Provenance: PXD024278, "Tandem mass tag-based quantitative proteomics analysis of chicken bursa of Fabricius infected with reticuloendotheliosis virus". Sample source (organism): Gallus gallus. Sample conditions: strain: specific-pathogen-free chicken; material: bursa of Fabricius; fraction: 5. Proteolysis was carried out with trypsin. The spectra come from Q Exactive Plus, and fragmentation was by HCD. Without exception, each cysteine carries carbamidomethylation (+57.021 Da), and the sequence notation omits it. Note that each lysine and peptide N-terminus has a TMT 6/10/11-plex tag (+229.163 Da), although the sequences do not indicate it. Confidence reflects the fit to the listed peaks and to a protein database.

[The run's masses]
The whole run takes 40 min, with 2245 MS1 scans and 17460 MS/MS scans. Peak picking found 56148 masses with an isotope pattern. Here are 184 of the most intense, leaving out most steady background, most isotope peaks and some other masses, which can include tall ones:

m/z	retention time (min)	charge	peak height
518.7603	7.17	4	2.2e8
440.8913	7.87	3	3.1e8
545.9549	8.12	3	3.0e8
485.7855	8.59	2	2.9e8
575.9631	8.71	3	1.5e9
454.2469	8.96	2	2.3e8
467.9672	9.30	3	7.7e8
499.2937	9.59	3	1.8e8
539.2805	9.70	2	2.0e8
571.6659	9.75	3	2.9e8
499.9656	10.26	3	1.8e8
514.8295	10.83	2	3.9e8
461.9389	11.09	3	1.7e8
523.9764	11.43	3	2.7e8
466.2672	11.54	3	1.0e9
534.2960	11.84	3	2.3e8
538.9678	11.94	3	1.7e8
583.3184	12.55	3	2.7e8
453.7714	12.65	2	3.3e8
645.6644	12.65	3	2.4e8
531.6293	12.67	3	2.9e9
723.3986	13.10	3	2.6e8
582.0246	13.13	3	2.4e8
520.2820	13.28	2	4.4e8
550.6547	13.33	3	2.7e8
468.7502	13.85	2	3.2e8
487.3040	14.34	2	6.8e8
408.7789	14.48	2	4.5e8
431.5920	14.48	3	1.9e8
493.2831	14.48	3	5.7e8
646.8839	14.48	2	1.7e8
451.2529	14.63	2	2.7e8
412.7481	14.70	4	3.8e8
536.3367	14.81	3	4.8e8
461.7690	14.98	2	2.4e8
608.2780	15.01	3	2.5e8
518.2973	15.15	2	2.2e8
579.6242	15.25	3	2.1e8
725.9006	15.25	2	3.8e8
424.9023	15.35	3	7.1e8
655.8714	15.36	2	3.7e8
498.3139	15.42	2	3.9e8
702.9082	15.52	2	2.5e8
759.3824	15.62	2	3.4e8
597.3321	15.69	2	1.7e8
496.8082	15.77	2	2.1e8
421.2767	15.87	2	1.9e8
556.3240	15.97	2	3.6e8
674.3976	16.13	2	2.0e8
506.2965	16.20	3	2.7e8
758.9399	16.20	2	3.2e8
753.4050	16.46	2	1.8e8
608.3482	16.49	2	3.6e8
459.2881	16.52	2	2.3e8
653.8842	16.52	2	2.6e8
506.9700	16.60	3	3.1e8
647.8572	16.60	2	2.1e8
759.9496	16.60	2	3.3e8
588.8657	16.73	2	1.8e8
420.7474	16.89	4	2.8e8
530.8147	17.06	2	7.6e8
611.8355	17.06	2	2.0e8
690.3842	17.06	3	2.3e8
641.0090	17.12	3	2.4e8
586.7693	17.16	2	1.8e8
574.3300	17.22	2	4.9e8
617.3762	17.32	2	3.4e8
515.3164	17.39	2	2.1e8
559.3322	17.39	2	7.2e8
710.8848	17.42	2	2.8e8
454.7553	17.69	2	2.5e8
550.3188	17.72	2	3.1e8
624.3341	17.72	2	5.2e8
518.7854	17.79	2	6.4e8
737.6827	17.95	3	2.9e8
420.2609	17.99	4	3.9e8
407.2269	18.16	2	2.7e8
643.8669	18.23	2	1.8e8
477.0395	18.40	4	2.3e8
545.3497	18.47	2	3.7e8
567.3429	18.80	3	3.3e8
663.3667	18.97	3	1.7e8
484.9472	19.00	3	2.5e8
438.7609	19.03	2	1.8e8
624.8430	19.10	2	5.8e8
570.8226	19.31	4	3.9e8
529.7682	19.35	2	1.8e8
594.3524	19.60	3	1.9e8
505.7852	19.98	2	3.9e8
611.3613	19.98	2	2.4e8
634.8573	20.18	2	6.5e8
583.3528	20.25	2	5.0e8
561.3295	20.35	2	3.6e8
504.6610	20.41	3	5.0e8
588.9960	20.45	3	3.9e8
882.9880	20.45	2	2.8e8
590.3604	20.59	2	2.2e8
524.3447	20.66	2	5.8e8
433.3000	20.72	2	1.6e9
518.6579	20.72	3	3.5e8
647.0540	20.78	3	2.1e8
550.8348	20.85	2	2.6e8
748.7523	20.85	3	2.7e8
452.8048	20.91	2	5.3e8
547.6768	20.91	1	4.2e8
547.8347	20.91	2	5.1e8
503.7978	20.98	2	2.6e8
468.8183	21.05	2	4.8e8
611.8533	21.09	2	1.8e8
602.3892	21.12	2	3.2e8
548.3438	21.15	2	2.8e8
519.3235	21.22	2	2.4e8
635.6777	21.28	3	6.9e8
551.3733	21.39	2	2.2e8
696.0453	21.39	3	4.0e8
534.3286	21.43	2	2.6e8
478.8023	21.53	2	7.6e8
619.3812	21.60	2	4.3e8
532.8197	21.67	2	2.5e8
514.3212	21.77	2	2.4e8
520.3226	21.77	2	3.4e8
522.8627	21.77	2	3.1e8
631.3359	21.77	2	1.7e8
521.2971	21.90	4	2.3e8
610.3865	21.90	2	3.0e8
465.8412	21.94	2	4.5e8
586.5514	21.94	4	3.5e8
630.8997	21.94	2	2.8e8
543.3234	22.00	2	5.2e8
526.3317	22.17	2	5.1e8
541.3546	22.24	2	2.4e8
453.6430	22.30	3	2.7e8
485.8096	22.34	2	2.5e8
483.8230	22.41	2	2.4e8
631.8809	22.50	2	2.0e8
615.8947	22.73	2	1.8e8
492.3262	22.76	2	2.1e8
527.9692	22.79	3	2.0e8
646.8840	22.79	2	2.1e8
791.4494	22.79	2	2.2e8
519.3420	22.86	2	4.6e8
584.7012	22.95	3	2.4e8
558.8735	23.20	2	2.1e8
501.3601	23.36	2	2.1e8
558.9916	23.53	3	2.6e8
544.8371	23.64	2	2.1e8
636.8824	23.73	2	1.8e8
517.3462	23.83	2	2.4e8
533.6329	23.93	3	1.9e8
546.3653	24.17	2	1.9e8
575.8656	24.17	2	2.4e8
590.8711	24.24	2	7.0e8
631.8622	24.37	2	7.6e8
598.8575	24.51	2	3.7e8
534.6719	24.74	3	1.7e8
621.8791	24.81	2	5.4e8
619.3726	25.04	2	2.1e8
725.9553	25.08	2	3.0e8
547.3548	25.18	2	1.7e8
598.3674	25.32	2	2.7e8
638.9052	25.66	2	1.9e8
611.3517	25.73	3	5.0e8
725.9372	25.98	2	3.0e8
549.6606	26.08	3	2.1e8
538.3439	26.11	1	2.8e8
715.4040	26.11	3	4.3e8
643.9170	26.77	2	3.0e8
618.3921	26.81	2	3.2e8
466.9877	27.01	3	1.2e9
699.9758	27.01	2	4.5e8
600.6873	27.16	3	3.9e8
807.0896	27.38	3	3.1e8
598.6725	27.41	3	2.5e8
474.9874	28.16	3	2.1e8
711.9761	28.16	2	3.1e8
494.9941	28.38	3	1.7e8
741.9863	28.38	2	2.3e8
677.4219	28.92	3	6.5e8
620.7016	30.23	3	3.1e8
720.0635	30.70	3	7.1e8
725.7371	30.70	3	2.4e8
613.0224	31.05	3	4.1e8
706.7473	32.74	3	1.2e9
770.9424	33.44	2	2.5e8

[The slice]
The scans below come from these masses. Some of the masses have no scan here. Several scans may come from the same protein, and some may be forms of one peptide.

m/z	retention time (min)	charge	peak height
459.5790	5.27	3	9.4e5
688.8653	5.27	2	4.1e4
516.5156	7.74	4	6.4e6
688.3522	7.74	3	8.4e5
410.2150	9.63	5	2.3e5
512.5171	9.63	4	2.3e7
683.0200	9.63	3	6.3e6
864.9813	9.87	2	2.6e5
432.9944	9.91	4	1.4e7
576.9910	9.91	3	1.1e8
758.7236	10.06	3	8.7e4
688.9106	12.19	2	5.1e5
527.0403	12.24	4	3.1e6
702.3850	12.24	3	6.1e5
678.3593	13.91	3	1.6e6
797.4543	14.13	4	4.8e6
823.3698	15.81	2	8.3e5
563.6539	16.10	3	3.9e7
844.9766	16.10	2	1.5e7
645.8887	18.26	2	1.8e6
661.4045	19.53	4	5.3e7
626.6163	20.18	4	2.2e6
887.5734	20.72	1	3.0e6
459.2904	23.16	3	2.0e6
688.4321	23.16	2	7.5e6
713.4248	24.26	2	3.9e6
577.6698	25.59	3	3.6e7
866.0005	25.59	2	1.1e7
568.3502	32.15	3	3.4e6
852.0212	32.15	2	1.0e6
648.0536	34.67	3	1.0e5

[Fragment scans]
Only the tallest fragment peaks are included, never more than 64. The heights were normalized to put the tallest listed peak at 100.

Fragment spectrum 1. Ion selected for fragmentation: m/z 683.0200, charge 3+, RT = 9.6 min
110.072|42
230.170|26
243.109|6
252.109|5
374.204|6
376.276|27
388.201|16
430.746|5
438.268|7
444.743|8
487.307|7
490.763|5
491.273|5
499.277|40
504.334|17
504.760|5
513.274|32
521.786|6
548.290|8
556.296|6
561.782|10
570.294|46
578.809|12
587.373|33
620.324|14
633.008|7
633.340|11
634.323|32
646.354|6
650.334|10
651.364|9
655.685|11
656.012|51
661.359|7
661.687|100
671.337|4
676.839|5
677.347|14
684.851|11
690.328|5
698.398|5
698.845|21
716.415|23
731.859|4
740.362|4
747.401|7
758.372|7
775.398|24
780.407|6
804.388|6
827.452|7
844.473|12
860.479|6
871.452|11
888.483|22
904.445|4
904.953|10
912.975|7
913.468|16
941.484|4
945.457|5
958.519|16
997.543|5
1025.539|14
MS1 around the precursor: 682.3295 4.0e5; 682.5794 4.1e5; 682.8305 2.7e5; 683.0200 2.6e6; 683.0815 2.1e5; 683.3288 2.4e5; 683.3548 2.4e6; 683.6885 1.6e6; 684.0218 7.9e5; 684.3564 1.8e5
Interpreted peaks: 110.07 imm. H; 230.17 tag ion; 243.11 int. NQ; 252.11 int. HN; 376.28 y(1)+; 388.20 b(4)++; 444.74 b(5)++; 487.31 y(2)-NH3+; 504.33 y(2)+; 504.76 b(6)-NH3++; 513.27 b(6)++; 561.78 b(7)-NH3++; 570.29 b(7)++; 587.37 y(3)-CH4SO+; 634.32 b(8)++; 646.35 b(3)+; 651.36 y(3)+; 661.69 precursor-CH4SO+++; 677.35 precursor-NH3+++; 690.33 b(9)-NH3++; 698.85 b(9)++; 716.42 y(4)-CH4SO+; 747.40 a(4)+; 758.37 b(4)-NH3+; 775.40 b(4)+; 780.41 y(4)+; 844.47 y(5)-CH4SO+; 860.48 a(5)+; 871.45 b(5)-NH3+; 888.48 b(5)+; 958.52 y(6)-CH4SO+; 997.54 a(6)+; 1025.54 b(6)+
Candidate sequences:
1. RMEELHNQEM[+15.9949]QK (near certain, 99%)
Source protein: Splicing factor proline and glutamine rich (SFPQ, A0A1D5P8I3)

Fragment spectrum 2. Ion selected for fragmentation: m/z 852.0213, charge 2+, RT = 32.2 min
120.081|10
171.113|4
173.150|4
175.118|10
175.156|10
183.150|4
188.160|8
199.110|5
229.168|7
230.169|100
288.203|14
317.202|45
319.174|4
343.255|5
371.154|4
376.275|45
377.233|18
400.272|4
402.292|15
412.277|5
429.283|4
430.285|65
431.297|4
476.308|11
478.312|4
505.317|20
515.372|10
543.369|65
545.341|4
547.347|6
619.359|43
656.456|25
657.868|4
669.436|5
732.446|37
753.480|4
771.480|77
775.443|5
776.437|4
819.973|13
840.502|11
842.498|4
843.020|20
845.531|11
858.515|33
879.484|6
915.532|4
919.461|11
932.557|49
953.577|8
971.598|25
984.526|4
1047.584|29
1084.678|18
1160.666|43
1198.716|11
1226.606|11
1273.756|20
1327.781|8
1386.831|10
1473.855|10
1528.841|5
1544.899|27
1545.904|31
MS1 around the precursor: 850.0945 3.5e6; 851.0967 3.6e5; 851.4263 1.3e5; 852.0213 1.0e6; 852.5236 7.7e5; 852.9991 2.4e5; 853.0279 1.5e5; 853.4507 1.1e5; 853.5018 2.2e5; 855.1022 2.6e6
Interpreted peaks: 230.17 tag ion; 317.20 b(1)+; 376.28 y(1)+; 402.29 a(2)+; 412.28 b(2)-H2O+; 430.29 b(2)+; 505.32 y(2)+; 515.37 a(3)+; 543.37 b(3)+; 619.36 y(3)+; 656.46 b(4)+; 732.45 y(4)+; 753.48 b(5)-H2O+; 771.48 b(5)+; 840.50 b(6)-H2O+; 843.02 precursor-H2O++; 845.53 y(5)+; 858.52 b(6)+; 915.53 y(6)-NH3+; 932.56 y(6)+; 953.58 b(7)-H2O+; 971.60 b(7)+; 1047.58 y(7)+; 1084.68 b(8)+; 1160.67 y(8)+; 1198.72 b(9)+; 1273.76 y(9)+; 1327.78 b(10)+; 1386.83 y(10)+
Candidate sequences:
1. SLILDSIINEK (near certain, 99%)
Source protein: Kinetochore associated 1 (KNTC1, A0A8V1A857)

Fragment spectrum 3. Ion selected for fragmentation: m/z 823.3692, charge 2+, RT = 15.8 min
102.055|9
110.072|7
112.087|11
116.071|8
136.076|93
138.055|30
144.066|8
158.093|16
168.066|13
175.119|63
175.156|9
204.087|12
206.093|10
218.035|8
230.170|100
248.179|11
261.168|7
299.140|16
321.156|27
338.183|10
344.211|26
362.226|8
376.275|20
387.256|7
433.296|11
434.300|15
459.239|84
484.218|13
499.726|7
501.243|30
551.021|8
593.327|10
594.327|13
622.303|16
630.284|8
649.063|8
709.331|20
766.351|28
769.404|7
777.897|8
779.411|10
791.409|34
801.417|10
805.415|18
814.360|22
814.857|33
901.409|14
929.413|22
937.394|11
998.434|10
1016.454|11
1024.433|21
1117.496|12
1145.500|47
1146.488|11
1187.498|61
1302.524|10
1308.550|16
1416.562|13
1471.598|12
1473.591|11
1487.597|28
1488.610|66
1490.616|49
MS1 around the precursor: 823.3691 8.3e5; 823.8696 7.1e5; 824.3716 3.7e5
Interpreted peaks: 102.06 imm. E; 112.09 imm. R-NH3; 136.08 imm. Y; 158.09 y(1)-NH3+; 175.12 y(1)+; 230.17 tag ion; 321.16 y(2)-NH3+; 338.18 y(2)+; 344.21 b(1)+; 459.24 b(2)+; 484.22 y(3)-NH3+; 501.24 y(3)+; 622.30 b(3)+; 630.28 y(4)+; 709.33 b(4)+; 766.35 b(5)+; 814.36 precursor-H2O++; 814.86 precursor-NH3++; 929.41 b(6)+; 937.39 y(7)+; 998.43 b(7)-H2O+; 1016.45 b(7)+; 1024.43 y(8)+; 1117.50 a(8)+; 1145.50 b(8)+; 1187.50 y(9)+; 1302.52 y(10)+; 1308.55 b(9)+; 1471.60 b(10)+
Candidate sequences:
1. NDYSGYSEYYR (near certain, 99%)
Source protein: Rhomboid-related protein 4 (RHBDD1, A0A8V0ZX76)

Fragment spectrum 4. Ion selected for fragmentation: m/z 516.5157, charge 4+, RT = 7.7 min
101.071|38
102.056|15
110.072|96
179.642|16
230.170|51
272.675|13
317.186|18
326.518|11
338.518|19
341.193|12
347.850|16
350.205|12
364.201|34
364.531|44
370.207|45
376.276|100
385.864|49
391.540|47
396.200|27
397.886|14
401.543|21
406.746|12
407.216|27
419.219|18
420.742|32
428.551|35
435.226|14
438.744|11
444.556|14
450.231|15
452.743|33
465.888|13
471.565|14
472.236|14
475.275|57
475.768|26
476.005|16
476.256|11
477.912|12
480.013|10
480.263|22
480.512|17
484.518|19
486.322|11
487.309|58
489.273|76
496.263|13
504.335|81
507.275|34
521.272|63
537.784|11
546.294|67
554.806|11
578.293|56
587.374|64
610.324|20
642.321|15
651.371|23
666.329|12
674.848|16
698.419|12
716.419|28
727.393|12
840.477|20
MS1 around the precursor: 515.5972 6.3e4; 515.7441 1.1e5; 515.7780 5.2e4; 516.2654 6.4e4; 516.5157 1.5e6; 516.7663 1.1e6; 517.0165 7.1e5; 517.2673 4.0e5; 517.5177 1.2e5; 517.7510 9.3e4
Relative to scan 1, the neutral mass is about 16.00 Da heavier. Recurring here: that scan's y(1)+, y(2)+ and y(3)+. Shifted by that mass, divided by the ion's charge: scan 1's b(4)++ to 396.20, b(5)++ to 452.74, b(6)++ to 521.27, b(7)++ to 578.29, b(8)++ to 642.32.
Interpreted peaks: 101.07 imm. Q; 102.06 imm. E; 110.07 imm. H; 230.17 tag ion; 347.85 b(6)+++; 376.28 y(1)+; 385.86 b(7)+++; 396.20 b(4)++; 428.55 b(8)+++; 452.74 b(5)++; 471.57 b(9)+++; 486.32 y(2)-H2O+; 487.31 y(2)-NH3+; 504.34 y(2)+; 521.27 b(6)++; 578.29 b(7)++; 587.37 y(3)-CH4SO+; 642.32 b(8)++; 651.37 y(3)+; 716.42 y(4)-CH4SO+; 727.39 b(4)-CH4SO+; 840.48 b(5)-CH4SO+
Candidate sequences:
1. RM[+15.9949]EELHNQEM[+15.9949]QK (near certain, 99%)
Source protein: Splicing factor proline and glutamine rich (SFPQ, A0A1D5P8I3)

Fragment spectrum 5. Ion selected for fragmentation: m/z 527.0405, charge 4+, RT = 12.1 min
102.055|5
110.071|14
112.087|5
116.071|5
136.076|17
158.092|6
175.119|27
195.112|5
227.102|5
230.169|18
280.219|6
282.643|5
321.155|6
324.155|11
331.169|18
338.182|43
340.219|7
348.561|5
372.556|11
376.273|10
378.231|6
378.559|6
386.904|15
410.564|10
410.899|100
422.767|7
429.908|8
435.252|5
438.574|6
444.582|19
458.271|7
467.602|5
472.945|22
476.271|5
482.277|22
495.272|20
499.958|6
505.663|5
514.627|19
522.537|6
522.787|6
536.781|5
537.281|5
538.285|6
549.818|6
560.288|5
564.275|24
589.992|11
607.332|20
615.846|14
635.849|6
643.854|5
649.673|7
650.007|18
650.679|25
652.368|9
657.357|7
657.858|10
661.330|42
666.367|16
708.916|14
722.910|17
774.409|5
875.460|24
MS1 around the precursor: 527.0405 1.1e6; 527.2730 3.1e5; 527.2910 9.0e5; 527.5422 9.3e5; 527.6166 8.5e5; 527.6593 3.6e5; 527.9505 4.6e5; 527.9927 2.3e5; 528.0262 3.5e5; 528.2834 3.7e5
Interpreted peaks: 102.06 imm. E; 112.09 imm. R-NH3; 136.08 imm. Y; 158.09 y(1)-NH3+; 175.12 y(1)+; 195.11 int. PP; 227.10 int. PE; 230.17 tag ion; 282.64 y(4)++; 321.16 y(2)-NH3+; 324.16 int. PPE; 331.17 y(5)++; 338.18 y(2)+; 372.56 b(6)+++; 410.90 b(7)+++; 422.77 b(4)++; 444.58 b(8)+++; 482.28 b(9)+++; 514.63 b(10)+++; 522.54 precursor-H2O++++; 522.79 precursor-NH3++++; 549.82 b(6)-NH3++; 564.28 y(4)+; 589.99 b(12)+++; 607.33 b(7)-NH3++; 615.85 b(7)++; 657.36 b(8)-H2O++; 657.86 b(8)-NH3++; 661.33 y(5)+; 666.37 b(8)++; 722.91 b(9)++; 774.41 y(6)+; 875.46 y(7)+
Candidate sequences:
1. KAGERDDTIPPEYR (near certain, 99%)
Source protein: Calpastatin (CAST, A0A8V0YDK0)

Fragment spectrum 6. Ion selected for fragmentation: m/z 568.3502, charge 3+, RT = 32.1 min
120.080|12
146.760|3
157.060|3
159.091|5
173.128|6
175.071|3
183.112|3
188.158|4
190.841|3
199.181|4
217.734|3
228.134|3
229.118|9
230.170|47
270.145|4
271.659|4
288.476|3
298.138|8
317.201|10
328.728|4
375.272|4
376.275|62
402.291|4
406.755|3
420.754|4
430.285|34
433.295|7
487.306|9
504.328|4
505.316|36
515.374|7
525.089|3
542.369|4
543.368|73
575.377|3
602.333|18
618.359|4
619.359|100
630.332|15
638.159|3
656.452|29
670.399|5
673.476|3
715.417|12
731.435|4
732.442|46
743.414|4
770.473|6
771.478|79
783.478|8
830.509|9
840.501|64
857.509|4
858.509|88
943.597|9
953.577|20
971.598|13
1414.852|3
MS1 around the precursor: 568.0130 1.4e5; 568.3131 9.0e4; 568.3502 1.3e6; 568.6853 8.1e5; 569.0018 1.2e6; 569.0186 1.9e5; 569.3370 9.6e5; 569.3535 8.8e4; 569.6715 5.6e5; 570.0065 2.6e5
Same neutral mass as scan 2, at another charge and at about the same time. Recurring here: that scan's b(4)+, b(5)+, b(6)+, b(7)+, y(1)+, y(2)+, y(3)+ and y(4)+.
Interpreted peaks: 228.13 int. IN; 229.12 int. LD; 230.17 tag ion; 317.20 b(1)+; 376.28 y(1)+; 402.29 a(2)+; 430.29 b(2)+; 487.31 y(2)-H2O+; 505.32 y(2)+; 515.37 a(3)+; 543.37 b(3)+; 602.33 y(3)-NH3+; 619.36 y(3)+; 656.45 b(4)+; 715.42 y(4)-NH3+; 732.44 y(4)+; 771.48 b(5)+; 840.50 b(6)-H2O+; 858.51 b(6)+; 943.60 a(7)+; 953.58 b(7)-H2O+; 971.60 b(7)+
Candidate sequences:
1. SLILDSIINEK (near certain, 99%)
Source protein: Kinetochore associated 1 (KNTC1, A0A8V1A857)

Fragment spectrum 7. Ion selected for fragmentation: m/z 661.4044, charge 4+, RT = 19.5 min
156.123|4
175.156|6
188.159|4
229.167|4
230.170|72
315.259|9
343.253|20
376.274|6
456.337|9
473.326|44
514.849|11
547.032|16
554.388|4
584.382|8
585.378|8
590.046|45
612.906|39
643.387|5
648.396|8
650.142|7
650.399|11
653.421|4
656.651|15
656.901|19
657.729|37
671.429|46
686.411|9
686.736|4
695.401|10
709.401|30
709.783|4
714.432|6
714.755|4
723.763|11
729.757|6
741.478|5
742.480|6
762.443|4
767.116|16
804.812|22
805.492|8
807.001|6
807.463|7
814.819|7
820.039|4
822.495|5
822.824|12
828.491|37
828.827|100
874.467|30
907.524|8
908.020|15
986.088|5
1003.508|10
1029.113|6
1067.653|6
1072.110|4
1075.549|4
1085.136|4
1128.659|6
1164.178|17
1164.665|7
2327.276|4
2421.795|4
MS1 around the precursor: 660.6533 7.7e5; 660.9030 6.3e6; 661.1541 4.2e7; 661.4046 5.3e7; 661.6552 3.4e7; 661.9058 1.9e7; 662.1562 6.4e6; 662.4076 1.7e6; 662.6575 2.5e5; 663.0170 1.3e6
Interpreted peaks: 230.17 tag ion; 315.26 a(1)+; 343.25 b(1)+; 376.27 y(1)+; 456.34 b(2)+; 473.33 y(2)+; 514.85 y(5)++; 547.03 y(9)+++; 554.39 int. KPV; 585.38 b(3)+; 590.05 y(10)+++; 612.91 y(7)++; 653.42 y(4)-H2O+; 656.65 precursor-H2O++++; 656.90 precursor-NH3++++; 657.73 b(12)+++; 671.43 y(4)+; 686.41 y(13)+++; 709.40 b(9)++; 723.76 b(14)+++; 767.12 y(15)+++; 807.46 b(11)++; 820.04 y(9)++; 874.47 b(6)+; 986.09 b(12)++; 1003.51 b(7)+; 1029.11 y(13)++; 1085.14 b(14)++
Candidate sequences:
1. LLESSDEGKPVKPTPK isolated at M+1 (near certain, 99%)
Source protein: Calpastatin (CAST, A0A8V0YDK0)

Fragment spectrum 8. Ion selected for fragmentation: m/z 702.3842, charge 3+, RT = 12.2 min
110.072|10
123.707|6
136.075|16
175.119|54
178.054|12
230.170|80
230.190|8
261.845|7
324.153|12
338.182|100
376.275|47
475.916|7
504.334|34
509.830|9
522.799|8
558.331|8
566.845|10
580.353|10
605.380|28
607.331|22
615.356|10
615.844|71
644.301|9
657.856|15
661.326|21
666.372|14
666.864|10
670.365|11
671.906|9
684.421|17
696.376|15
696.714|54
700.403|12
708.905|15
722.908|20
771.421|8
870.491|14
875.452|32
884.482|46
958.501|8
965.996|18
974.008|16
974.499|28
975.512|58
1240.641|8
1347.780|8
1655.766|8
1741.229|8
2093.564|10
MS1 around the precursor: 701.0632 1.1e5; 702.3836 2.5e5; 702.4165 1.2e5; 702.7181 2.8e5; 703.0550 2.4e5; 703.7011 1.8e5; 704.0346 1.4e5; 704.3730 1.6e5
The same neutral mass as scan 5, in a different charge state and at about the same time. Shared peaks include that scan's b(7)++, b(8)++, b(9)++, y(1)+, y(2)+, y(5)+ and y(7)+.
Interpreted peaks: 136.08 imm. Y; 175.12 y(1)+; 230.17 tag ion; 324.15 int. PPE; 338.18 y(2)+; 558.33 b(6)++; 607.33 b(7)-NH3++; 615.84 b(7)++; 644.30 y(5)-NH3+; 657.86 b(8)-NH3++; 661.33 y(5)+; 666.37 b(8)++; 696.38 precursor-H2O+++; 696.71 precursor-NH3+++; 722.91 b(9)++; 875.45 y(7)+; 884.48 b(12)++
Candidate sequences:
1. KAGERDDTIPPEYR (very likely, 90%)
Source protein: Calpastatin (CAST, A0A8V0YDK0)

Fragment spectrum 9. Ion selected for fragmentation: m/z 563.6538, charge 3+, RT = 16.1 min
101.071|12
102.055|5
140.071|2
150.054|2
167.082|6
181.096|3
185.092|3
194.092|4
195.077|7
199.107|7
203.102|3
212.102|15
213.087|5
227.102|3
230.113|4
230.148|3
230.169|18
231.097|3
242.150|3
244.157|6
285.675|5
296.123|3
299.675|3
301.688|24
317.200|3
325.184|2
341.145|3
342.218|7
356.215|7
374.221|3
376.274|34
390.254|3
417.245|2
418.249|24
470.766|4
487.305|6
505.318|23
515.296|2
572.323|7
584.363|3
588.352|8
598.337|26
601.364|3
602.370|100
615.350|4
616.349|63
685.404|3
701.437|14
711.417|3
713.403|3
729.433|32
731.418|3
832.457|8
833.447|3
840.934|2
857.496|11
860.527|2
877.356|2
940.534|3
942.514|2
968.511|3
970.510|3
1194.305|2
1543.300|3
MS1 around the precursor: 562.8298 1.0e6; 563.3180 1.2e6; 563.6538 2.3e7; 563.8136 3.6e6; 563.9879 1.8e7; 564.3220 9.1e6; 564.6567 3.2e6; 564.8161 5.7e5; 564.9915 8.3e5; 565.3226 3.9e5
Interpreted peaks: 101.07 imm. Q; 102.06 imm. E; 181.10 int. TP-H2O; 199.11 int. TP; 203.10 int. TE-CO; 212.10 int. QT-H2O; 213.09 int. TE-H2O; 227.10 int. EP; 230.11 int. QT; 230.17 tag ion; 231.10 int. TE; 242.15 int. IQ; 244.16 y(2)-H2O++; 301.69 y(3)++; 317.20 b(1)+; 376.27 y(1)+; 390.25 a(2)+; 418.25 b(2)+; 487.31 a(3)+; 505.32 y(2)+; 515.30 b(3)+; 584.36 y(3)-H2O+; 588.35 a(4)+; 598.34 b(4)-H2O+; 602.37 y(3)+; 616.35 b(4)+; 701.44 a(5)+; 711.42 b(5)-H2O+; 713.40 y(4)-H2O+; 729.43 b(5)+; 731.42 y(4)+; 832.46 y(5)+; 857.50 b(6)+; 940.53 b(7)-H2O+; 942.51 y(6)-H2O+
Candidate sequences:
1. STPTIQTEPEK (near certain, 99%)
Source protein: Calpastatin (CAST, A0A8V0YDK0)

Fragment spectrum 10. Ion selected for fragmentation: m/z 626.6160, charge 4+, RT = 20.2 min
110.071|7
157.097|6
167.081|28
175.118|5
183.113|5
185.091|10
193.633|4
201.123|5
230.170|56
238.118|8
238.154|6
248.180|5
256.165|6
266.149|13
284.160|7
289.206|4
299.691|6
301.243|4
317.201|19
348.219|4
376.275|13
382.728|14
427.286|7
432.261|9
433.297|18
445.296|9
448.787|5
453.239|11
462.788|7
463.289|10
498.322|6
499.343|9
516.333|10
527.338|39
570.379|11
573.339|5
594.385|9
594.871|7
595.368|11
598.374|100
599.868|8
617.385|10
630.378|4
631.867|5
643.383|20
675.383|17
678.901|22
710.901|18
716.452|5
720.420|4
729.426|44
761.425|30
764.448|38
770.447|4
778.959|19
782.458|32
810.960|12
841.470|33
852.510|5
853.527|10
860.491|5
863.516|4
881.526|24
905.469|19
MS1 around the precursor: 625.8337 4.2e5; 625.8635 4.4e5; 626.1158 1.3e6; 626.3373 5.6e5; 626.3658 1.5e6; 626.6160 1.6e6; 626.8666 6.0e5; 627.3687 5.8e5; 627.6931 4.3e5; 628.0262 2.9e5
Interpreted peaks: 157.10 int. PS-CO; 167.08 int. PS-H2O; 183.11 int. VT-H2O; 185.09 int. PS; 201.12 int. VT; 230.17 tag ion; 266.15 int. PSV-H2O; 284.16 int. PSV; 289.21 a(1)+; 317.20 b(1)+; 376.28 y(1)+; 427.29 int. SK-H2O; 433.30 y(2)+; 445.30 int. SK; 453.24 y(6)++; 499.34 a(3)+; 516.33 y(3)-CH4SO+; 527.34 b(3)+; 570.38 a(4)+; 598.37 b(4)+; 599.87 y(7)-CH4SO++; 617.39 int. TASK; 630.38 y(4)-CH4SO+; 631.87 y(7)++; 643.38 y(8)-CH4SO++; 675.38 y(8)++; 678.90 y(9)-CH4SO++; 710.90 y(9)++; 729.43 y(10)-CH4SO++; 761.43 y(10)++; 764.45 b(6)-H2O+; 778.96 y(11)-CH4SO++; 782.46 b(6)+; 810.96 y(11)++; 841.47 y(6)-CH4SO+; 853.53 a(7)+; 860.49 y(12)++; 863.52 b(7)-H2O+; 881.53 b(7)+; 905.47 y(6)+
Candidate sequences:
1. SPIAPSVVTASKPNNM[+15.9949]GK isolated at M+2 (very likely, 90%)
2. SPIAPSVVTASKP[+15.9949]NNMGK isolated at M+2 (long shot, 5%)
The peaks do not settle the modification site.
Source protein: Calpastatin (CAST, A0A8V0YDK0)

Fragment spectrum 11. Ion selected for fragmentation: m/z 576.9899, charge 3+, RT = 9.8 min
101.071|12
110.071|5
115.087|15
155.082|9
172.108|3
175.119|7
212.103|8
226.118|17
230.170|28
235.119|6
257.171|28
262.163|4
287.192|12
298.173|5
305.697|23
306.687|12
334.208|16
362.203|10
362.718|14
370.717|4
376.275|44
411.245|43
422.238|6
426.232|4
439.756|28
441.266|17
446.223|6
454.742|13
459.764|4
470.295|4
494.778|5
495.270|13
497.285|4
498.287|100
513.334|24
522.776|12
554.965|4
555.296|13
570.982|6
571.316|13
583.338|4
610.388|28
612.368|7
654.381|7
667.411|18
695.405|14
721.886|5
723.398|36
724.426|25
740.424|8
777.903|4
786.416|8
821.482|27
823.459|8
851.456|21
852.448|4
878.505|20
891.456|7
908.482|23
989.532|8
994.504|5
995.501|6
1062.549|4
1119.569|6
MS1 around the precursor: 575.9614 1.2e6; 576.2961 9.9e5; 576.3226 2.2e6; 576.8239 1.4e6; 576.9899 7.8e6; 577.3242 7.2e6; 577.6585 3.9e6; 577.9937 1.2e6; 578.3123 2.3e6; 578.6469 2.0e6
Interpreted peaks: 101.07 imm. Q; 110.07 imm. H; 155.08 int. PG; 212.10 int. PGG; 226.12 int. PQ; 230.17 tag ion; 235.12 int. PH; 257.17 y(2)++; 287.19 b(1)+; 305.70 y(3)++; 334.21 y(4)++; 362.72 y(5)++; 376.28 y(1)+; 411.25 y(6)++; 439.76 y(7)++; 441.27 b(3)+; 470.30 a(4)+; 495.27 y(8)-NH3++; 498.29 b(4)+; 513.33 y(2)+; 570.98 precursor-H2O+++; 571.32 precursor-NH3+++; 610.39 y(3)+; 667.41 y(4)+; 695.41 a(6)+; 721.89 y(13)++; 723.40 b(6)+; 724.43 y(5)+; 821.48 y(6)+; 823.46 a(7)+; 851.46 b(7)+; 878.51 y(7)+; 891.46 b(8)-NH3+; 908.48 b(8)+; 989.53 y(8)-NH3+; 1062.55 b(10)+; 1119.57 b(11)+
Candidate sequences:
1. GPGGPQQGPGGPHK (near certain, 99%)
Source protein: Splicing factor proline and glutamine rich (SFPQ, A0A1D5P8I3)

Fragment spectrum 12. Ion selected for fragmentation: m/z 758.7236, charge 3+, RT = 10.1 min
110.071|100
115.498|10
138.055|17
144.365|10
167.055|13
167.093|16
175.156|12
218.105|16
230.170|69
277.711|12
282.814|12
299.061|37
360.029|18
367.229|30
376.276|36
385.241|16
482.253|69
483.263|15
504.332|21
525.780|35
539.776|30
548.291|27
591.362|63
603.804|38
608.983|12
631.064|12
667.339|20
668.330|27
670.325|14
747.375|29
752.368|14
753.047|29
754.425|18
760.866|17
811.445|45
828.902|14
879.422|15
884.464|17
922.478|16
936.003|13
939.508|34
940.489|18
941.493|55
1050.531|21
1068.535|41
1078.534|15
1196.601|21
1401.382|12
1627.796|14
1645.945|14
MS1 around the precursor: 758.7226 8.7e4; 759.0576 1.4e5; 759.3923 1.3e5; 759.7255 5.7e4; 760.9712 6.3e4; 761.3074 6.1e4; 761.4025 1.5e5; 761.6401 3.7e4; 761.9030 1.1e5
Interpreted peaks: 110.07 imm. H; 230.17 tag ion; 367.23 b(1)+; 376.28 y(1)+; 482.25 b(2)+; 504.33 y(2)+; 525.78 y(7)-H2O++; 539.78 b(8)++; 591.36 y(3)+; 603.80 b(9)++; 667.34 y(9)++; 668.33 b(10)++; 670.33 b(4)+; 752.37 b(12)-NH3++; 753.05 precursor-NH3+++; 754.43 y(4)+; 760.87 b(12)++; 811.45 y(5)+; 884.46 b(6)+; 922.48 y(6)-NH3+; 939.51 y(6)+; 941.49 b(7)+; 1050.53 y(7)-H2O+; 1068.54 y(7)+; 1078.53 b(8)+; 1196.60 y(8)+
Candidate sequences:
1. HN[+0.9840]STLTGHQEQGYSQK (near certain, 99%)
Source protein: HTH La-type RNA-binding domain-containing protein (RCJMB04_3f2, Q5F449)

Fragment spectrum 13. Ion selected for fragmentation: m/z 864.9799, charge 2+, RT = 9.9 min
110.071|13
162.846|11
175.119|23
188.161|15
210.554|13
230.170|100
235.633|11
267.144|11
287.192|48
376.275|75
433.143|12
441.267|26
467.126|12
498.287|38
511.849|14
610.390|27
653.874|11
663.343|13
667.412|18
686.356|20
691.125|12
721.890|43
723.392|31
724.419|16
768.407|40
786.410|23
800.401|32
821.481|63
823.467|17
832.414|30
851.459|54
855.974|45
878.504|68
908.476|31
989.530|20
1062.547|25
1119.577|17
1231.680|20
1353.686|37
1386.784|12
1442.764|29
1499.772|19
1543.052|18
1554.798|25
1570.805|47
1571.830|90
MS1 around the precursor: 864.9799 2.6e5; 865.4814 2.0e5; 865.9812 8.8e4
The same neutral mass as scan 11, in a different charge state and at about the same time. Shared peaks include scan 11's b(11)+, y(1)+, y(3)+, y(4)+, y(5)+, y(6)+, y(7)+ and y(13)++.
Interpreted peaks: 110.07 imm. H; 230.17 tag ion; 287.19 b(1)+; 376.28 y(1)+; 441.27 b(3)+; 498.29 b(4)+; 610.39 y(3)+; 667.41 y(4)+; 721.89 y(13)++; 723.39 b(6)+; 724.42 y(5)+; 821.48 y(6)+; 823.47 a(7)+; 851.46 b(7)+; 855.97 precursor-H2O++; 878.50 y(7)+; 908.48 b(8)+; 989.53 y(8)-NH3+; 1062.55 b(10)+; 1119.58 b(11)+; 1231.68 y(10)+; 1353.69 b(13)+; 1442.76 y(13)+
Candidate sequences:
1. GPGGPQQGPGGPHK (near certain, 99%)
Source protein: Splicing factor proline and glutamine rich (SFPQ, A0A1D5P8I3)

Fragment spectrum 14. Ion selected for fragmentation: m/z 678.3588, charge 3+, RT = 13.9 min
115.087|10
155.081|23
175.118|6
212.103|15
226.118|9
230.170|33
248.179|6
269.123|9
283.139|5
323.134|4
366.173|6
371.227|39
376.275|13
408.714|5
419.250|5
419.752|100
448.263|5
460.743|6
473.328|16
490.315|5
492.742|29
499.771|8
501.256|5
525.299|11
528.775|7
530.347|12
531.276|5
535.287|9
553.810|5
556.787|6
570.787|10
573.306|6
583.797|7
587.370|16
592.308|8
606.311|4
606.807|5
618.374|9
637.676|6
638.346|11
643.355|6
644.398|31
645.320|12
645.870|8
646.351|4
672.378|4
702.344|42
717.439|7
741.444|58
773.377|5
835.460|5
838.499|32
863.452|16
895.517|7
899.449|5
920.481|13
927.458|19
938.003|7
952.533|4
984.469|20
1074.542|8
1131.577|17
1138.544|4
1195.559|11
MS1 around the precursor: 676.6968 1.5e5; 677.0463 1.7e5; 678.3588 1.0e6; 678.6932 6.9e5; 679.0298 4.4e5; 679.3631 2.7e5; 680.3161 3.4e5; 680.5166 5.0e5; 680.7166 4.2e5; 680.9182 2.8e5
Interpreted peaks: 155.08 int. GP; 212.10 int. GGP; 226.12 int. PQ; 230.17 tag ion; 269.12 int. GGGP; 283.14 int. GPQ; 371.23 y(6)++; 376.28 y(1)+; 419.75 y(7)++; 448.26 y(8)++; 473.33 y(2)+; 525.30 y(10)++; 530.35 y(3)+; 531.28 b(3)+; 553.81 y(11)++; 587.37 y(4)+; 638.35 b(6)-CH4SO+; 644.40 y(5)+; 645.32 b(5)+; 702.34 b(6)+; 741.44 y(6)+; 838.50 y(7)+; 863.45 b(8)-CH4SO+; 895.52 y(8)+; 920.48 b(9)-CH4SO+; 927.46 b(8)+; 952.53 y(9)+; 984.47 b(9)+; 1131.58 b(12)-CH4SO+; 1138.54 b(11)+; 1195.56 b(12)+
Candidate sequences:
1. GPM[+15.9949]GGGPQGPGGPPGGGPK (near certain, 99%)
Source protein: Splicing factor proline and glutamine rich (SFPQ, A0A1D5P8I3)

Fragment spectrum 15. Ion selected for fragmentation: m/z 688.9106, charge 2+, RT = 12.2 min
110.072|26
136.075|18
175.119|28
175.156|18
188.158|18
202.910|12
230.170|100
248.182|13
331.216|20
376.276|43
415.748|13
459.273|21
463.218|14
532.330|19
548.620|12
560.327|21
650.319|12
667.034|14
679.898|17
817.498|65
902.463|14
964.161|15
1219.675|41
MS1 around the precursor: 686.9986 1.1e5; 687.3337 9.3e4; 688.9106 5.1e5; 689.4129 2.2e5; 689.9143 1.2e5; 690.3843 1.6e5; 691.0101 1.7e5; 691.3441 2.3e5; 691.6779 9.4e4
Interpreted peaks: 230.17 tag ion; 331.22 b(1)+; 376.28 y(1)+; 459.27 b(2)+; 532.33 a(3)+; 560.33 b(3)+; 679.90 precursor-H2O++; 817.50 y(6)+; 902.46 b(7)+
Candidate sequences:
1. TQTPSSAVK (likely, 80%)
Source protein: C2 domain containing 3 centriole elongation regulator (C2CD3, A0A8V0XG06), if the peptide is right

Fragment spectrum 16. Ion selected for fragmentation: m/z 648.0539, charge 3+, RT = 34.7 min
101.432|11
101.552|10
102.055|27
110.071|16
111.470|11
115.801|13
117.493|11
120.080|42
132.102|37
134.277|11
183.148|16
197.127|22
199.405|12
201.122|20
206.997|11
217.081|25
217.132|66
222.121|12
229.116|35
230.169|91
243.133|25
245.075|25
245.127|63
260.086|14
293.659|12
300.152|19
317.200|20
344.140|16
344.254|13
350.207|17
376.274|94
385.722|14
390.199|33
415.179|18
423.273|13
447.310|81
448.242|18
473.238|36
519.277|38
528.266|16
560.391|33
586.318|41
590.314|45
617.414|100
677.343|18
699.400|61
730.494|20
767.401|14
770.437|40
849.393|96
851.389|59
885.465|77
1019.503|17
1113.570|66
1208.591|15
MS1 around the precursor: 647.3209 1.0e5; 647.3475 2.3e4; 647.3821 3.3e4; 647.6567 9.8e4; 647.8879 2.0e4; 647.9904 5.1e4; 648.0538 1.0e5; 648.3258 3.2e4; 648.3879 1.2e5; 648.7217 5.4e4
Interpreted peaks: 230.17 tag ion; 300.15 int. LAD; 344.14 int. DLD; 376.27 y(1)+; 390.20 b(1)+; 415.18 int. ADLD; 447.31 y(2)+; 560.39 y(3)+; 586.32 b(3)+; 617.41 y(4)+; 699.40 b(4)+; 730.49 y(5)+; 770.44 b(5)+; 885.47 b(6)+; 1113.57 b(8)+
Candidate sequences:
1. CPVLADLDVIGIAK (near certain, 99%)
Source protein: Kinetochore associated 1 (KNTC1, A0A8V1A857)
Likely interfering peptide: SMAASGDLGSTPFLDEL (3+, m/z 647.32): 132.10 y(1)+; 448.24 b(2)+; 519.28 b(3)+; 590.31 b(4)+; 677.34 b(5)+; 849.39 b(7)+

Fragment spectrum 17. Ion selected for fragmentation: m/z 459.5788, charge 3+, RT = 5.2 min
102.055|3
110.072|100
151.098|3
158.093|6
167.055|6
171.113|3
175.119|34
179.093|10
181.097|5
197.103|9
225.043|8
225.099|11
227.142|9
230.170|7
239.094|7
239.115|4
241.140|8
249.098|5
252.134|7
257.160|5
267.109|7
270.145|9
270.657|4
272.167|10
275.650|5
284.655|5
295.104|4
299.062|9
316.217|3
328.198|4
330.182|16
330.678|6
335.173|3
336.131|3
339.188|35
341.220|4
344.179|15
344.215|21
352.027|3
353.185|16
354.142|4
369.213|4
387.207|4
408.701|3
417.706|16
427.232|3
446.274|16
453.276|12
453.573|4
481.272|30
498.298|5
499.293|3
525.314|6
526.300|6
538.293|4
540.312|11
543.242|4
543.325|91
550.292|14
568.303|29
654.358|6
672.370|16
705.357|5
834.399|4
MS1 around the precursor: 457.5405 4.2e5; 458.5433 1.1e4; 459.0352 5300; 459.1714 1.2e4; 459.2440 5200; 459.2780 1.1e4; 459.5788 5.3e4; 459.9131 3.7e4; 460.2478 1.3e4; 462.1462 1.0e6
Interpreted peaks: 102.06 imm. E; 110.07 imm. H; 158.09 y(1)-NH3+; 171.11 int. AV; 175.12 y(1)+; 197.10 int. HS-CO; 225.10 int. HS; 230.17 tag ion; 239.12 int. HE-CO; 241.14 b(2)++; 249.10 int. HE-H2O; 252.13 int. PTA-H2O; 257.16 y(2)-NH3+; 267.11 int. HE; 270.15 int. PTA; 272.17 y(5)++; 275.65 b(3)-H2O++; 284.66 b(3)++; 316.22 a(1)+; 328.20 y(3)-NH3+; 336.13 int. SHE-H2O; 344.18 b(4)-H2O++; 344.22 b(1)+; 353.19 b(4)++; 354.14 int. SHE; 369.21 int. PTAV; 408.70 b(5)-H2O++; 417.71 b(5)++; 446.27 y(4)+; 453.28 a(2)+; 453.57 precursor-H2O+++; 481.27 b(2)+; 525.31 y(5)-H2O+; 526.30 y(5)-NH3+; 540.31 a(3)+; 543.33 y(5)+; 550.29 b(3)-H2O+; 568.30 b(3)+; 654.36 y(6)-H2O+; 672.37 y(6)+; 705.36 b(4)+; 834.40 b(5)+
Candidate sequences:
1. NHSHEPTAVR (near certain, 99%)
Source protein: Kinetochore associated 1 (KNTC1, A0A8V1A857)

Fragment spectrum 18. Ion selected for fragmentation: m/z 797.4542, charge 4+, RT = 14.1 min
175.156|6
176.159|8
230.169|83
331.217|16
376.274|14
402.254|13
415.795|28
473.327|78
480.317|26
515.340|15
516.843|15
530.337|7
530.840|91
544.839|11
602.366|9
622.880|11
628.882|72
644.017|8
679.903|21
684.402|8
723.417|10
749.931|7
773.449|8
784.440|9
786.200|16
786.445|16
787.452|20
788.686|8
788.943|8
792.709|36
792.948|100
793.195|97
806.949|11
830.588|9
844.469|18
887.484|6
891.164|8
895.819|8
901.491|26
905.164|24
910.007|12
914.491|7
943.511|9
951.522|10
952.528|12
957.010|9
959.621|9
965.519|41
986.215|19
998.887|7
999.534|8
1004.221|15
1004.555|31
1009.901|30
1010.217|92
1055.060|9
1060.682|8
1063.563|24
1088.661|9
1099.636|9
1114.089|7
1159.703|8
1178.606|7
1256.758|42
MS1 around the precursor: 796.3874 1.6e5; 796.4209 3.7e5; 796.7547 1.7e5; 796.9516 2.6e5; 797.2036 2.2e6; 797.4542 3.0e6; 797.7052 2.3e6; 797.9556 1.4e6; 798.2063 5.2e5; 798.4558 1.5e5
Interpreted peaks: 230.17 tag ion; 331.22 b(1)+; 376.27 y(1)+; 402.25 b(2)+; 415.80 y(3)++; 473.33 y(2)+; 480.32 y(4)++; 515.34 b(3)+; 530.84 b(6)++; 544.84 y(5)++; 602.37 b(4)+; 622.88 b(8)++; 628.88 y(7)++; 679.90 b(9)++; 684.40 y(8)-NH3++; 723.42 b(10)++; 749.93 y(9)++; 784.44 int. PAEEK; 787.45 b(11)++; 792.95 precursor-NH3++++; 793.20 precursor-NH3++++ M+1; 806.95 y(10)++; 830.59 y(3)+; 844.47 b(12)++; 891.16 y(18)+++; 901.49 b(13)++; 905.16 b(19)+++; 914.49 y(12)++; 952.53 y(20)+++; 957.01 b(14)-NH3++; 959.62 y(4)+; 965.52 b(14)++; 1060.68 b(6)+; 1063.56 y(15)++; 1088.66 y(5)+; 1114.09 b(17)++; 1159.70 y(6)+; 1178.61 b(18)++; 1256.76 y(7)+
Candidate sequences:
1. TALSTKPSNSQNNQPAEEKPK isolated at M+1 (near certain, 99%)
Source protein: Calpastatin (CAST, A0A8V0YDK0)

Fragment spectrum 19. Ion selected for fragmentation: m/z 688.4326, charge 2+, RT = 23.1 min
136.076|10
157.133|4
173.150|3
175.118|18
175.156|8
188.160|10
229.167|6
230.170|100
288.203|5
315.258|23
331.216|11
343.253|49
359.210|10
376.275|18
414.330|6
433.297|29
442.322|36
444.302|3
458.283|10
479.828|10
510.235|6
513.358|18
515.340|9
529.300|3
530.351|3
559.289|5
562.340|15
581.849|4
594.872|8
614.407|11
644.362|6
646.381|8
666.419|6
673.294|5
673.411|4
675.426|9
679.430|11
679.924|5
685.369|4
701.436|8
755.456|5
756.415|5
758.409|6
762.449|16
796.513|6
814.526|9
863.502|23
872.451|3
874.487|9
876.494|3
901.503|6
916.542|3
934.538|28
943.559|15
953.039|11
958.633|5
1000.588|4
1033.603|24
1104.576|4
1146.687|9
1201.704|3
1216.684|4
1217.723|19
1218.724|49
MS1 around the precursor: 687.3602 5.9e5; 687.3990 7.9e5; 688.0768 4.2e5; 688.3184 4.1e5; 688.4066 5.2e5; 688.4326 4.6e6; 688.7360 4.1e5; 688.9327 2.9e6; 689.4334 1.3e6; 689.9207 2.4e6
Interpreted peaks: 230.17 tag ion; 315.26 a(1)+; 343.25 b(1)+; 376.28 y(1)+; 414.33 a(2)+; 433.30 y(2)+; 442.32 b(2)+; 513.36 b(3)+; 562.34 y(3)+; 614.41 b(4)+; 675.43 y(4)+; 679.43 precursor-H2O++; 679.92 precursor-NH3++; 701.44 b(5)+; 762.45 y(5)+; 796.51 b(6)-H2O+; 814.53 b(6)+; 863.50 y(6)+; 934.54 y(7)+; 943.56 b(7)+; 1000.59 b(8)+; 1033.60 y(8)+
Candidate sequences:
1. LVATSLEGK (near certain, 99%)
Source protein: Dynein axonemal assembly factor 10 (DNAAF10, A0A8V0Z3E6)

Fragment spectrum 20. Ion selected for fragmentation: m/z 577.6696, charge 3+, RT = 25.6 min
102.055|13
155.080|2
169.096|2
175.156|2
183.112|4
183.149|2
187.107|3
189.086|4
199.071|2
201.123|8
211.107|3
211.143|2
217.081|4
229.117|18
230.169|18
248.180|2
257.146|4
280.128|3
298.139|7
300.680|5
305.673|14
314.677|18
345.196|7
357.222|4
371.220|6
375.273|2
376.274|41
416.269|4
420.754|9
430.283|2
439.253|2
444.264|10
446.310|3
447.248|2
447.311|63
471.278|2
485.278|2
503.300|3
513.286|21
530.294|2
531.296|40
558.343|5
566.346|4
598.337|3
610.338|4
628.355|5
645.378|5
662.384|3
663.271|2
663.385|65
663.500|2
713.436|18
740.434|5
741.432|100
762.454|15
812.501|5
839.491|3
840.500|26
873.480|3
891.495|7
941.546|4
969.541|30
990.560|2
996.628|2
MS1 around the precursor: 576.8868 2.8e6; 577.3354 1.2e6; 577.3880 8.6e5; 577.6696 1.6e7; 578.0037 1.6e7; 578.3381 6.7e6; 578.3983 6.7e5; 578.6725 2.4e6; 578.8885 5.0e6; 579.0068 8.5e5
Interpreted peaks: 102.06 imm. E; 169.10 int. VS-H2O; 183.15 int. PI-CO; 187.11 int. VS; 189.09 int. SE-CO; 199.07 int. SE-H2O; 201.12 int. VE-CO; 211.11 int. VE-H2O; 211.14 int. PI; 217.08 int. SE; 229.12 int. VE; 230.17 tag ion; 345.20 b(1)+; 376.27 y(1)+; 416.27 a(2)+; 430.28 y(2)-NH3+; 439.25 int. PIVE; 444.26 b(2)+; 447.31 y(2)+; 503.30 a(3)+; 513.29 b(3)-H2O+; 531.30 b(3)+; 558.34 y(3)-H2O+; 610.34 b(4)-H2O+; 645.38 y(4)-H2O+; 663.39 y(4)+; 713.44 a(5)+; 741.43 b(5)+; 762.45 y(5)+; 812.50 a(6)+; 840.50 b(6)+; 873.48 y(6)-H2O+; 891.50 y(6)+; 941.55 a(7)+; 969.54 b(7)+; 990.56 y(7)+
Candidate sequences:
1. DVSPIVEVSEAK (near certain, 99%)
Source protein: Calpastatin (CAST, A0A8V0YDK0)

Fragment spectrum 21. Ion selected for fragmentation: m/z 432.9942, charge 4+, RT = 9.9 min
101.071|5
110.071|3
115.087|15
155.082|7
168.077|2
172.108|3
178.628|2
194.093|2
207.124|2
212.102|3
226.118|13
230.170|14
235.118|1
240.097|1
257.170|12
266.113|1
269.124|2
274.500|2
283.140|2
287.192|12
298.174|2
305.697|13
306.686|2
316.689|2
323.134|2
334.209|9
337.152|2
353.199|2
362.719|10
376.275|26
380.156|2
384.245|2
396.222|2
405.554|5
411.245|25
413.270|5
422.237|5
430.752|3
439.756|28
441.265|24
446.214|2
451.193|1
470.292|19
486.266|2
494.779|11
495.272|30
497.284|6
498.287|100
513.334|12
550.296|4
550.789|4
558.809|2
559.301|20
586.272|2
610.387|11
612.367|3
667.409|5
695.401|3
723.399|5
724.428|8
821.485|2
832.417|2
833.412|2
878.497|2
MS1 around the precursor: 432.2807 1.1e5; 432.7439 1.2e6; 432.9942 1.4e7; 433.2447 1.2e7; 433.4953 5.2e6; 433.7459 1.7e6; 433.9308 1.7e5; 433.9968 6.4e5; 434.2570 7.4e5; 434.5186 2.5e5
Same neutral mass as scan 11, in a different charge state and at about the same time. The peaks in common include that scan's y(4)+, y(4)++, y(5)+, y(5)++, y(6)+, y(6)++, y(7)+ and y(7)++.
Interpreted peaks: 101.07 imm. Q; 110.07 imm. H; 155.08 int. PG; 207.12 int. PH-CO; 212.10 int. PGG; 226.12 int. PQ; 230.17 tag ion; 235.12 int. PH; 257.17 y(2)++; 269.12 int. GPGG; 274.50 y(6)+++; 283.14 int. GPQ; 287.19 b(1)+; 305.70 y(3)++; 334.21 y(4)++; 362.72 y(5)++; 376.28 y(1)+; 384.25 b(2)+; 411.25 y(6)++; 413.27 a(3)+; 439.76 y(7)++; 441.27 b(3)+; 446.21 int. PGGPH; 470.29 a(4)+; 495.27 y(8)-NH3++; 498.29 b(4)+; 513.33 y(2)+; 559.30 y(9)-NH3++; 610.39 y(3)+; 667.41 y(4)+; 695.40 a(6)+; 723.40 b(6)+; 724.43 y(5)+; 821.49 y(6)+; 878.50 y(7)+
Candidate sequences:
1. GPGGPQQGPGGPHK (near certain, 99%)
Source protein: Splicing factor proline and glutamine rich (SFPQ, A0A1D5P8I3)

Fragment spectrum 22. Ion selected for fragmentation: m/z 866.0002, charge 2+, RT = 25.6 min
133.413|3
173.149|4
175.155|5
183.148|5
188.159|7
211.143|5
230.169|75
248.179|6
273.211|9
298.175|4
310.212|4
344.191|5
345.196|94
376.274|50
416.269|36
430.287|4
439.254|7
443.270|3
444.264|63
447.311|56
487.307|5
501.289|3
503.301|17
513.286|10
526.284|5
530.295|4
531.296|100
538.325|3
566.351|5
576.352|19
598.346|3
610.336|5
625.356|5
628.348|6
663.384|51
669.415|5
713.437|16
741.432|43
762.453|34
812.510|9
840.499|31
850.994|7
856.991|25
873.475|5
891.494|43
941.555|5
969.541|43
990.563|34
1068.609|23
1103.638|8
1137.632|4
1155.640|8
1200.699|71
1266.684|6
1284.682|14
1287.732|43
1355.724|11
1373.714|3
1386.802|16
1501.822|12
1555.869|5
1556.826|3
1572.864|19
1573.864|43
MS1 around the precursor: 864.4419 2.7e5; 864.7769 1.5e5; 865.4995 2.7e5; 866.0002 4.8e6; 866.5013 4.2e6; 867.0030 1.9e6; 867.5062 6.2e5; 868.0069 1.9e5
Same neutral mass as scan 20, at another charge and at about the same time. Recurring here: scan 20's b(6)+, b(7)+, y(1)+, y(2)+, y(4)+, y(5)+, y(6)+ and y(7)+.
Interpreted peaks: 183.15 int. PI-CO; 211.14 int. PI; 230.17 tag ion; 298.18 int. SPI; 310.21 int. PIV; 345.20 b(1)+; 376.27 y(1)+; 416.27 a(2)+; 430.29 y(2)-NH3+; 439.25 int. PIVE; 444.26 b(2)+; 447.31 y(2)+; 503.30 a(3)+; 513.29 b(3)-H2O+; 531.30 b(3)+; 538.33 int. PIVEV; 576.35 y(3)+; 610.34 b(4)-H2O+; 625.36 int. PIVEVS; 628.35 b(4)+; 663.38 y(4)+; 713.44 a(5)+; 741.43 b(5)+; 762.45 y(5)+; 812.51 a(6)+; 840.50 b(6)+; 856.99 precursor-H2O++; 891.49 y(6)+; 969.54 b(7)+; 990.56 y(7)+; 1068.61 b(8)+; 1103.64 y(8)+; 1137.63 b(9)-H2O+; 1155.64 b(9)+; 1200.70 y(9)+; 1266.68 b(10)-H2O+; 1284.68 b(10)+; 1287.73 y(10)+; 1355.72 b(11)+; 1386.80 y(11)+
Candidate sequences:
1. DVSPIVEVSEAK (near certain, 99%)
Source protein: Calpastatin (CAST, A0A8V0YDK0)

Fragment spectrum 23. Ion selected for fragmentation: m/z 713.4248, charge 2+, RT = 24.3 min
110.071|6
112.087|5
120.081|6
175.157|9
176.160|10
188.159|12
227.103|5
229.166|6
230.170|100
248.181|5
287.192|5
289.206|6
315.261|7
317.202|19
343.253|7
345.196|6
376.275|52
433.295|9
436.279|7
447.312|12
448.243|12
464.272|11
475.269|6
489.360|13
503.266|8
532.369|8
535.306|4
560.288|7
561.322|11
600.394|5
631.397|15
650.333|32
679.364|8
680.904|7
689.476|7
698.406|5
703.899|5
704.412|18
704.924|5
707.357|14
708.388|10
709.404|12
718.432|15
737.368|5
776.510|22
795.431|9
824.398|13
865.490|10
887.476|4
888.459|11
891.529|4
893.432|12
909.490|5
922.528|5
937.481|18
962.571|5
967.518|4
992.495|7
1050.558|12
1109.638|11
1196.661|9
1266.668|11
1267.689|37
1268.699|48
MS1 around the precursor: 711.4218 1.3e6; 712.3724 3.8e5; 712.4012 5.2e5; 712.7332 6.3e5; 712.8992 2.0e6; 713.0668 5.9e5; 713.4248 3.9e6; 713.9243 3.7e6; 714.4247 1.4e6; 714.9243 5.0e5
Interpreted peaks: 120.08 imm. F; 230.17 tag ion; 289.21 a(1)+; 317.20 b(1)+; 376.28 y(1)+; 436.28 a(2)+; 464.27 b(2)+; 489.36 y(2)+; 535.31 b(3)+; 650.33 b(4)+; 689.48 y(4)+; 704.41 precursor-H2O++; 737.37 b(5)+; 776.51 y(5)+; 824.40 b(6)+; 891.53 y(6)+; 909.49 a(7)+; 937.48 b(7)+; 962.57 y(7)+; 1050.56 b(8)+; 1109.64 y(8)+
Candidate sequences:
1. SFADSSLIK (near certain, 99%)
Source protein: Kinetochore associated 1 (KNTC1, A0A8V1A857)

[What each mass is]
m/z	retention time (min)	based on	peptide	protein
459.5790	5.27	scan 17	NHSHEPTAVR	KNTC1
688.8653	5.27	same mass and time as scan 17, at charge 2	NHSHEPTAVR	KNTC1
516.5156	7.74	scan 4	RM[+15.9949]EELHNQEM[+15.9949]QK	SFPQ
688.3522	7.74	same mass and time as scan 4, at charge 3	RM[+15.9949]EELHNQEM[+15.9949]QK	SFPQ
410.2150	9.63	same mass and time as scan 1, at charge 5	RMEELHNQEM[+15.9949]QK	SFPQ
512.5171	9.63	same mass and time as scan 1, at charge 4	RMEELHNQEM[+15.9949]QK	SFPQ
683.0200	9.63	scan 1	RMEELHNQEM[+15.9949]QK	SFPQ
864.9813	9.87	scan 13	GPGGPQQGPGGPHK	SFPQ
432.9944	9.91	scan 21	GPGGPQQGPGGPHK	SFPQ
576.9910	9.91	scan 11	GPGGPQQGPGGPHK	SFPQ
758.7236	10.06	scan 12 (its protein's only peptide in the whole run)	HN[+0.9840]STLTGHQEQGYSQK	HTH La-type RNA-binding domain-containing protein (Q5F449) (rests on one peptide)
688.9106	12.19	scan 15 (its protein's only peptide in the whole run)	TQTPSSAVK (uncertain)	C2CD3, if the peptide is right (rests on one peptide)
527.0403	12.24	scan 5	KAGERDDTIPPEYR	CAST
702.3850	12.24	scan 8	KAGERDDTIPPEYR	CAST
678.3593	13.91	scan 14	GPM[+15.9949]GGGPQGPGGPPGGGPK	SFPQ
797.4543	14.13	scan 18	TALSTKPSNSQNNQPAEEKPK isolated at M+1	CAST
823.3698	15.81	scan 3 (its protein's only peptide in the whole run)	NDYSGYSEYYR	RHBDD1 (rests on one peptide)
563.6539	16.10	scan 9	STPTIQTEPEK	CAST
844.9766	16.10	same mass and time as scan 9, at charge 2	STPTIQTEPEK	CAST
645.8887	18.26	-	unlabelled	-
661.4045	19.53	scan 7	LLESSDEGKPVKPTPK isolated at M+1	CAST
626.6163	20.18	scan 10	SPIAPSVVTASKPNNM[+15.9949]GK isolated at M+2 (site uncertain)	CAST
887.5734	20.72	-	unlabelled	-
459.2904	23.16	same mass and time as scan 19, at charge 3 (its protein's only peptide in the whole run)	LVATSLEGK	DNAAF10 (rests on one peptide)
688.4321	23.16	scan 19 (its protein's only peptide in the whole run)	LVATSLEGK	DNAAF10 (rests on one peptide)
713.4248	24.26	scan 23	SFADSSLIK	KNTC1
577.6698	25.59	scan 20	DVSPIVEVSEAK	CAST
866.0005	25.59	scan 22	DVSPIVEVSEAK	CAST
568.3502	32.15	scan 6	SLILDSIINEK	KNTC1
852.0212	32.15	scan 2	SLILDSIINEK	KNTC1
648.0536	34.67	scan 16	CPVLADLDVIGIAK	KNTC1

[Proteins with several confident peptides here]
- Scans 1, 4, 11, 13, 14 and 21: 3 peptides of Splicing factor proline and glutamine rich (SFPQ, A0A1D5P8I3). These scans cover residues 46-64, 162-175 and 488-499 of its 647 residues.
- Scans 2, 6, 16, 17 and 23: 4 peptides of Kinetochore associated 1 (KNTC1, A0A8V1A857). These scans cover residues 249-257, 1967-1976, 2065-2078 and 2140-2150 of its 2235 residues.
- Scans 5, 7, 8, 9, 10, 18, 20 and 22: 6 peptides of Calpastatin (CAST, A0A8V0YDK0). These scans cover residues 77-108, 115-132, 350-361, 369-382 and 672-687 of its 771 residues.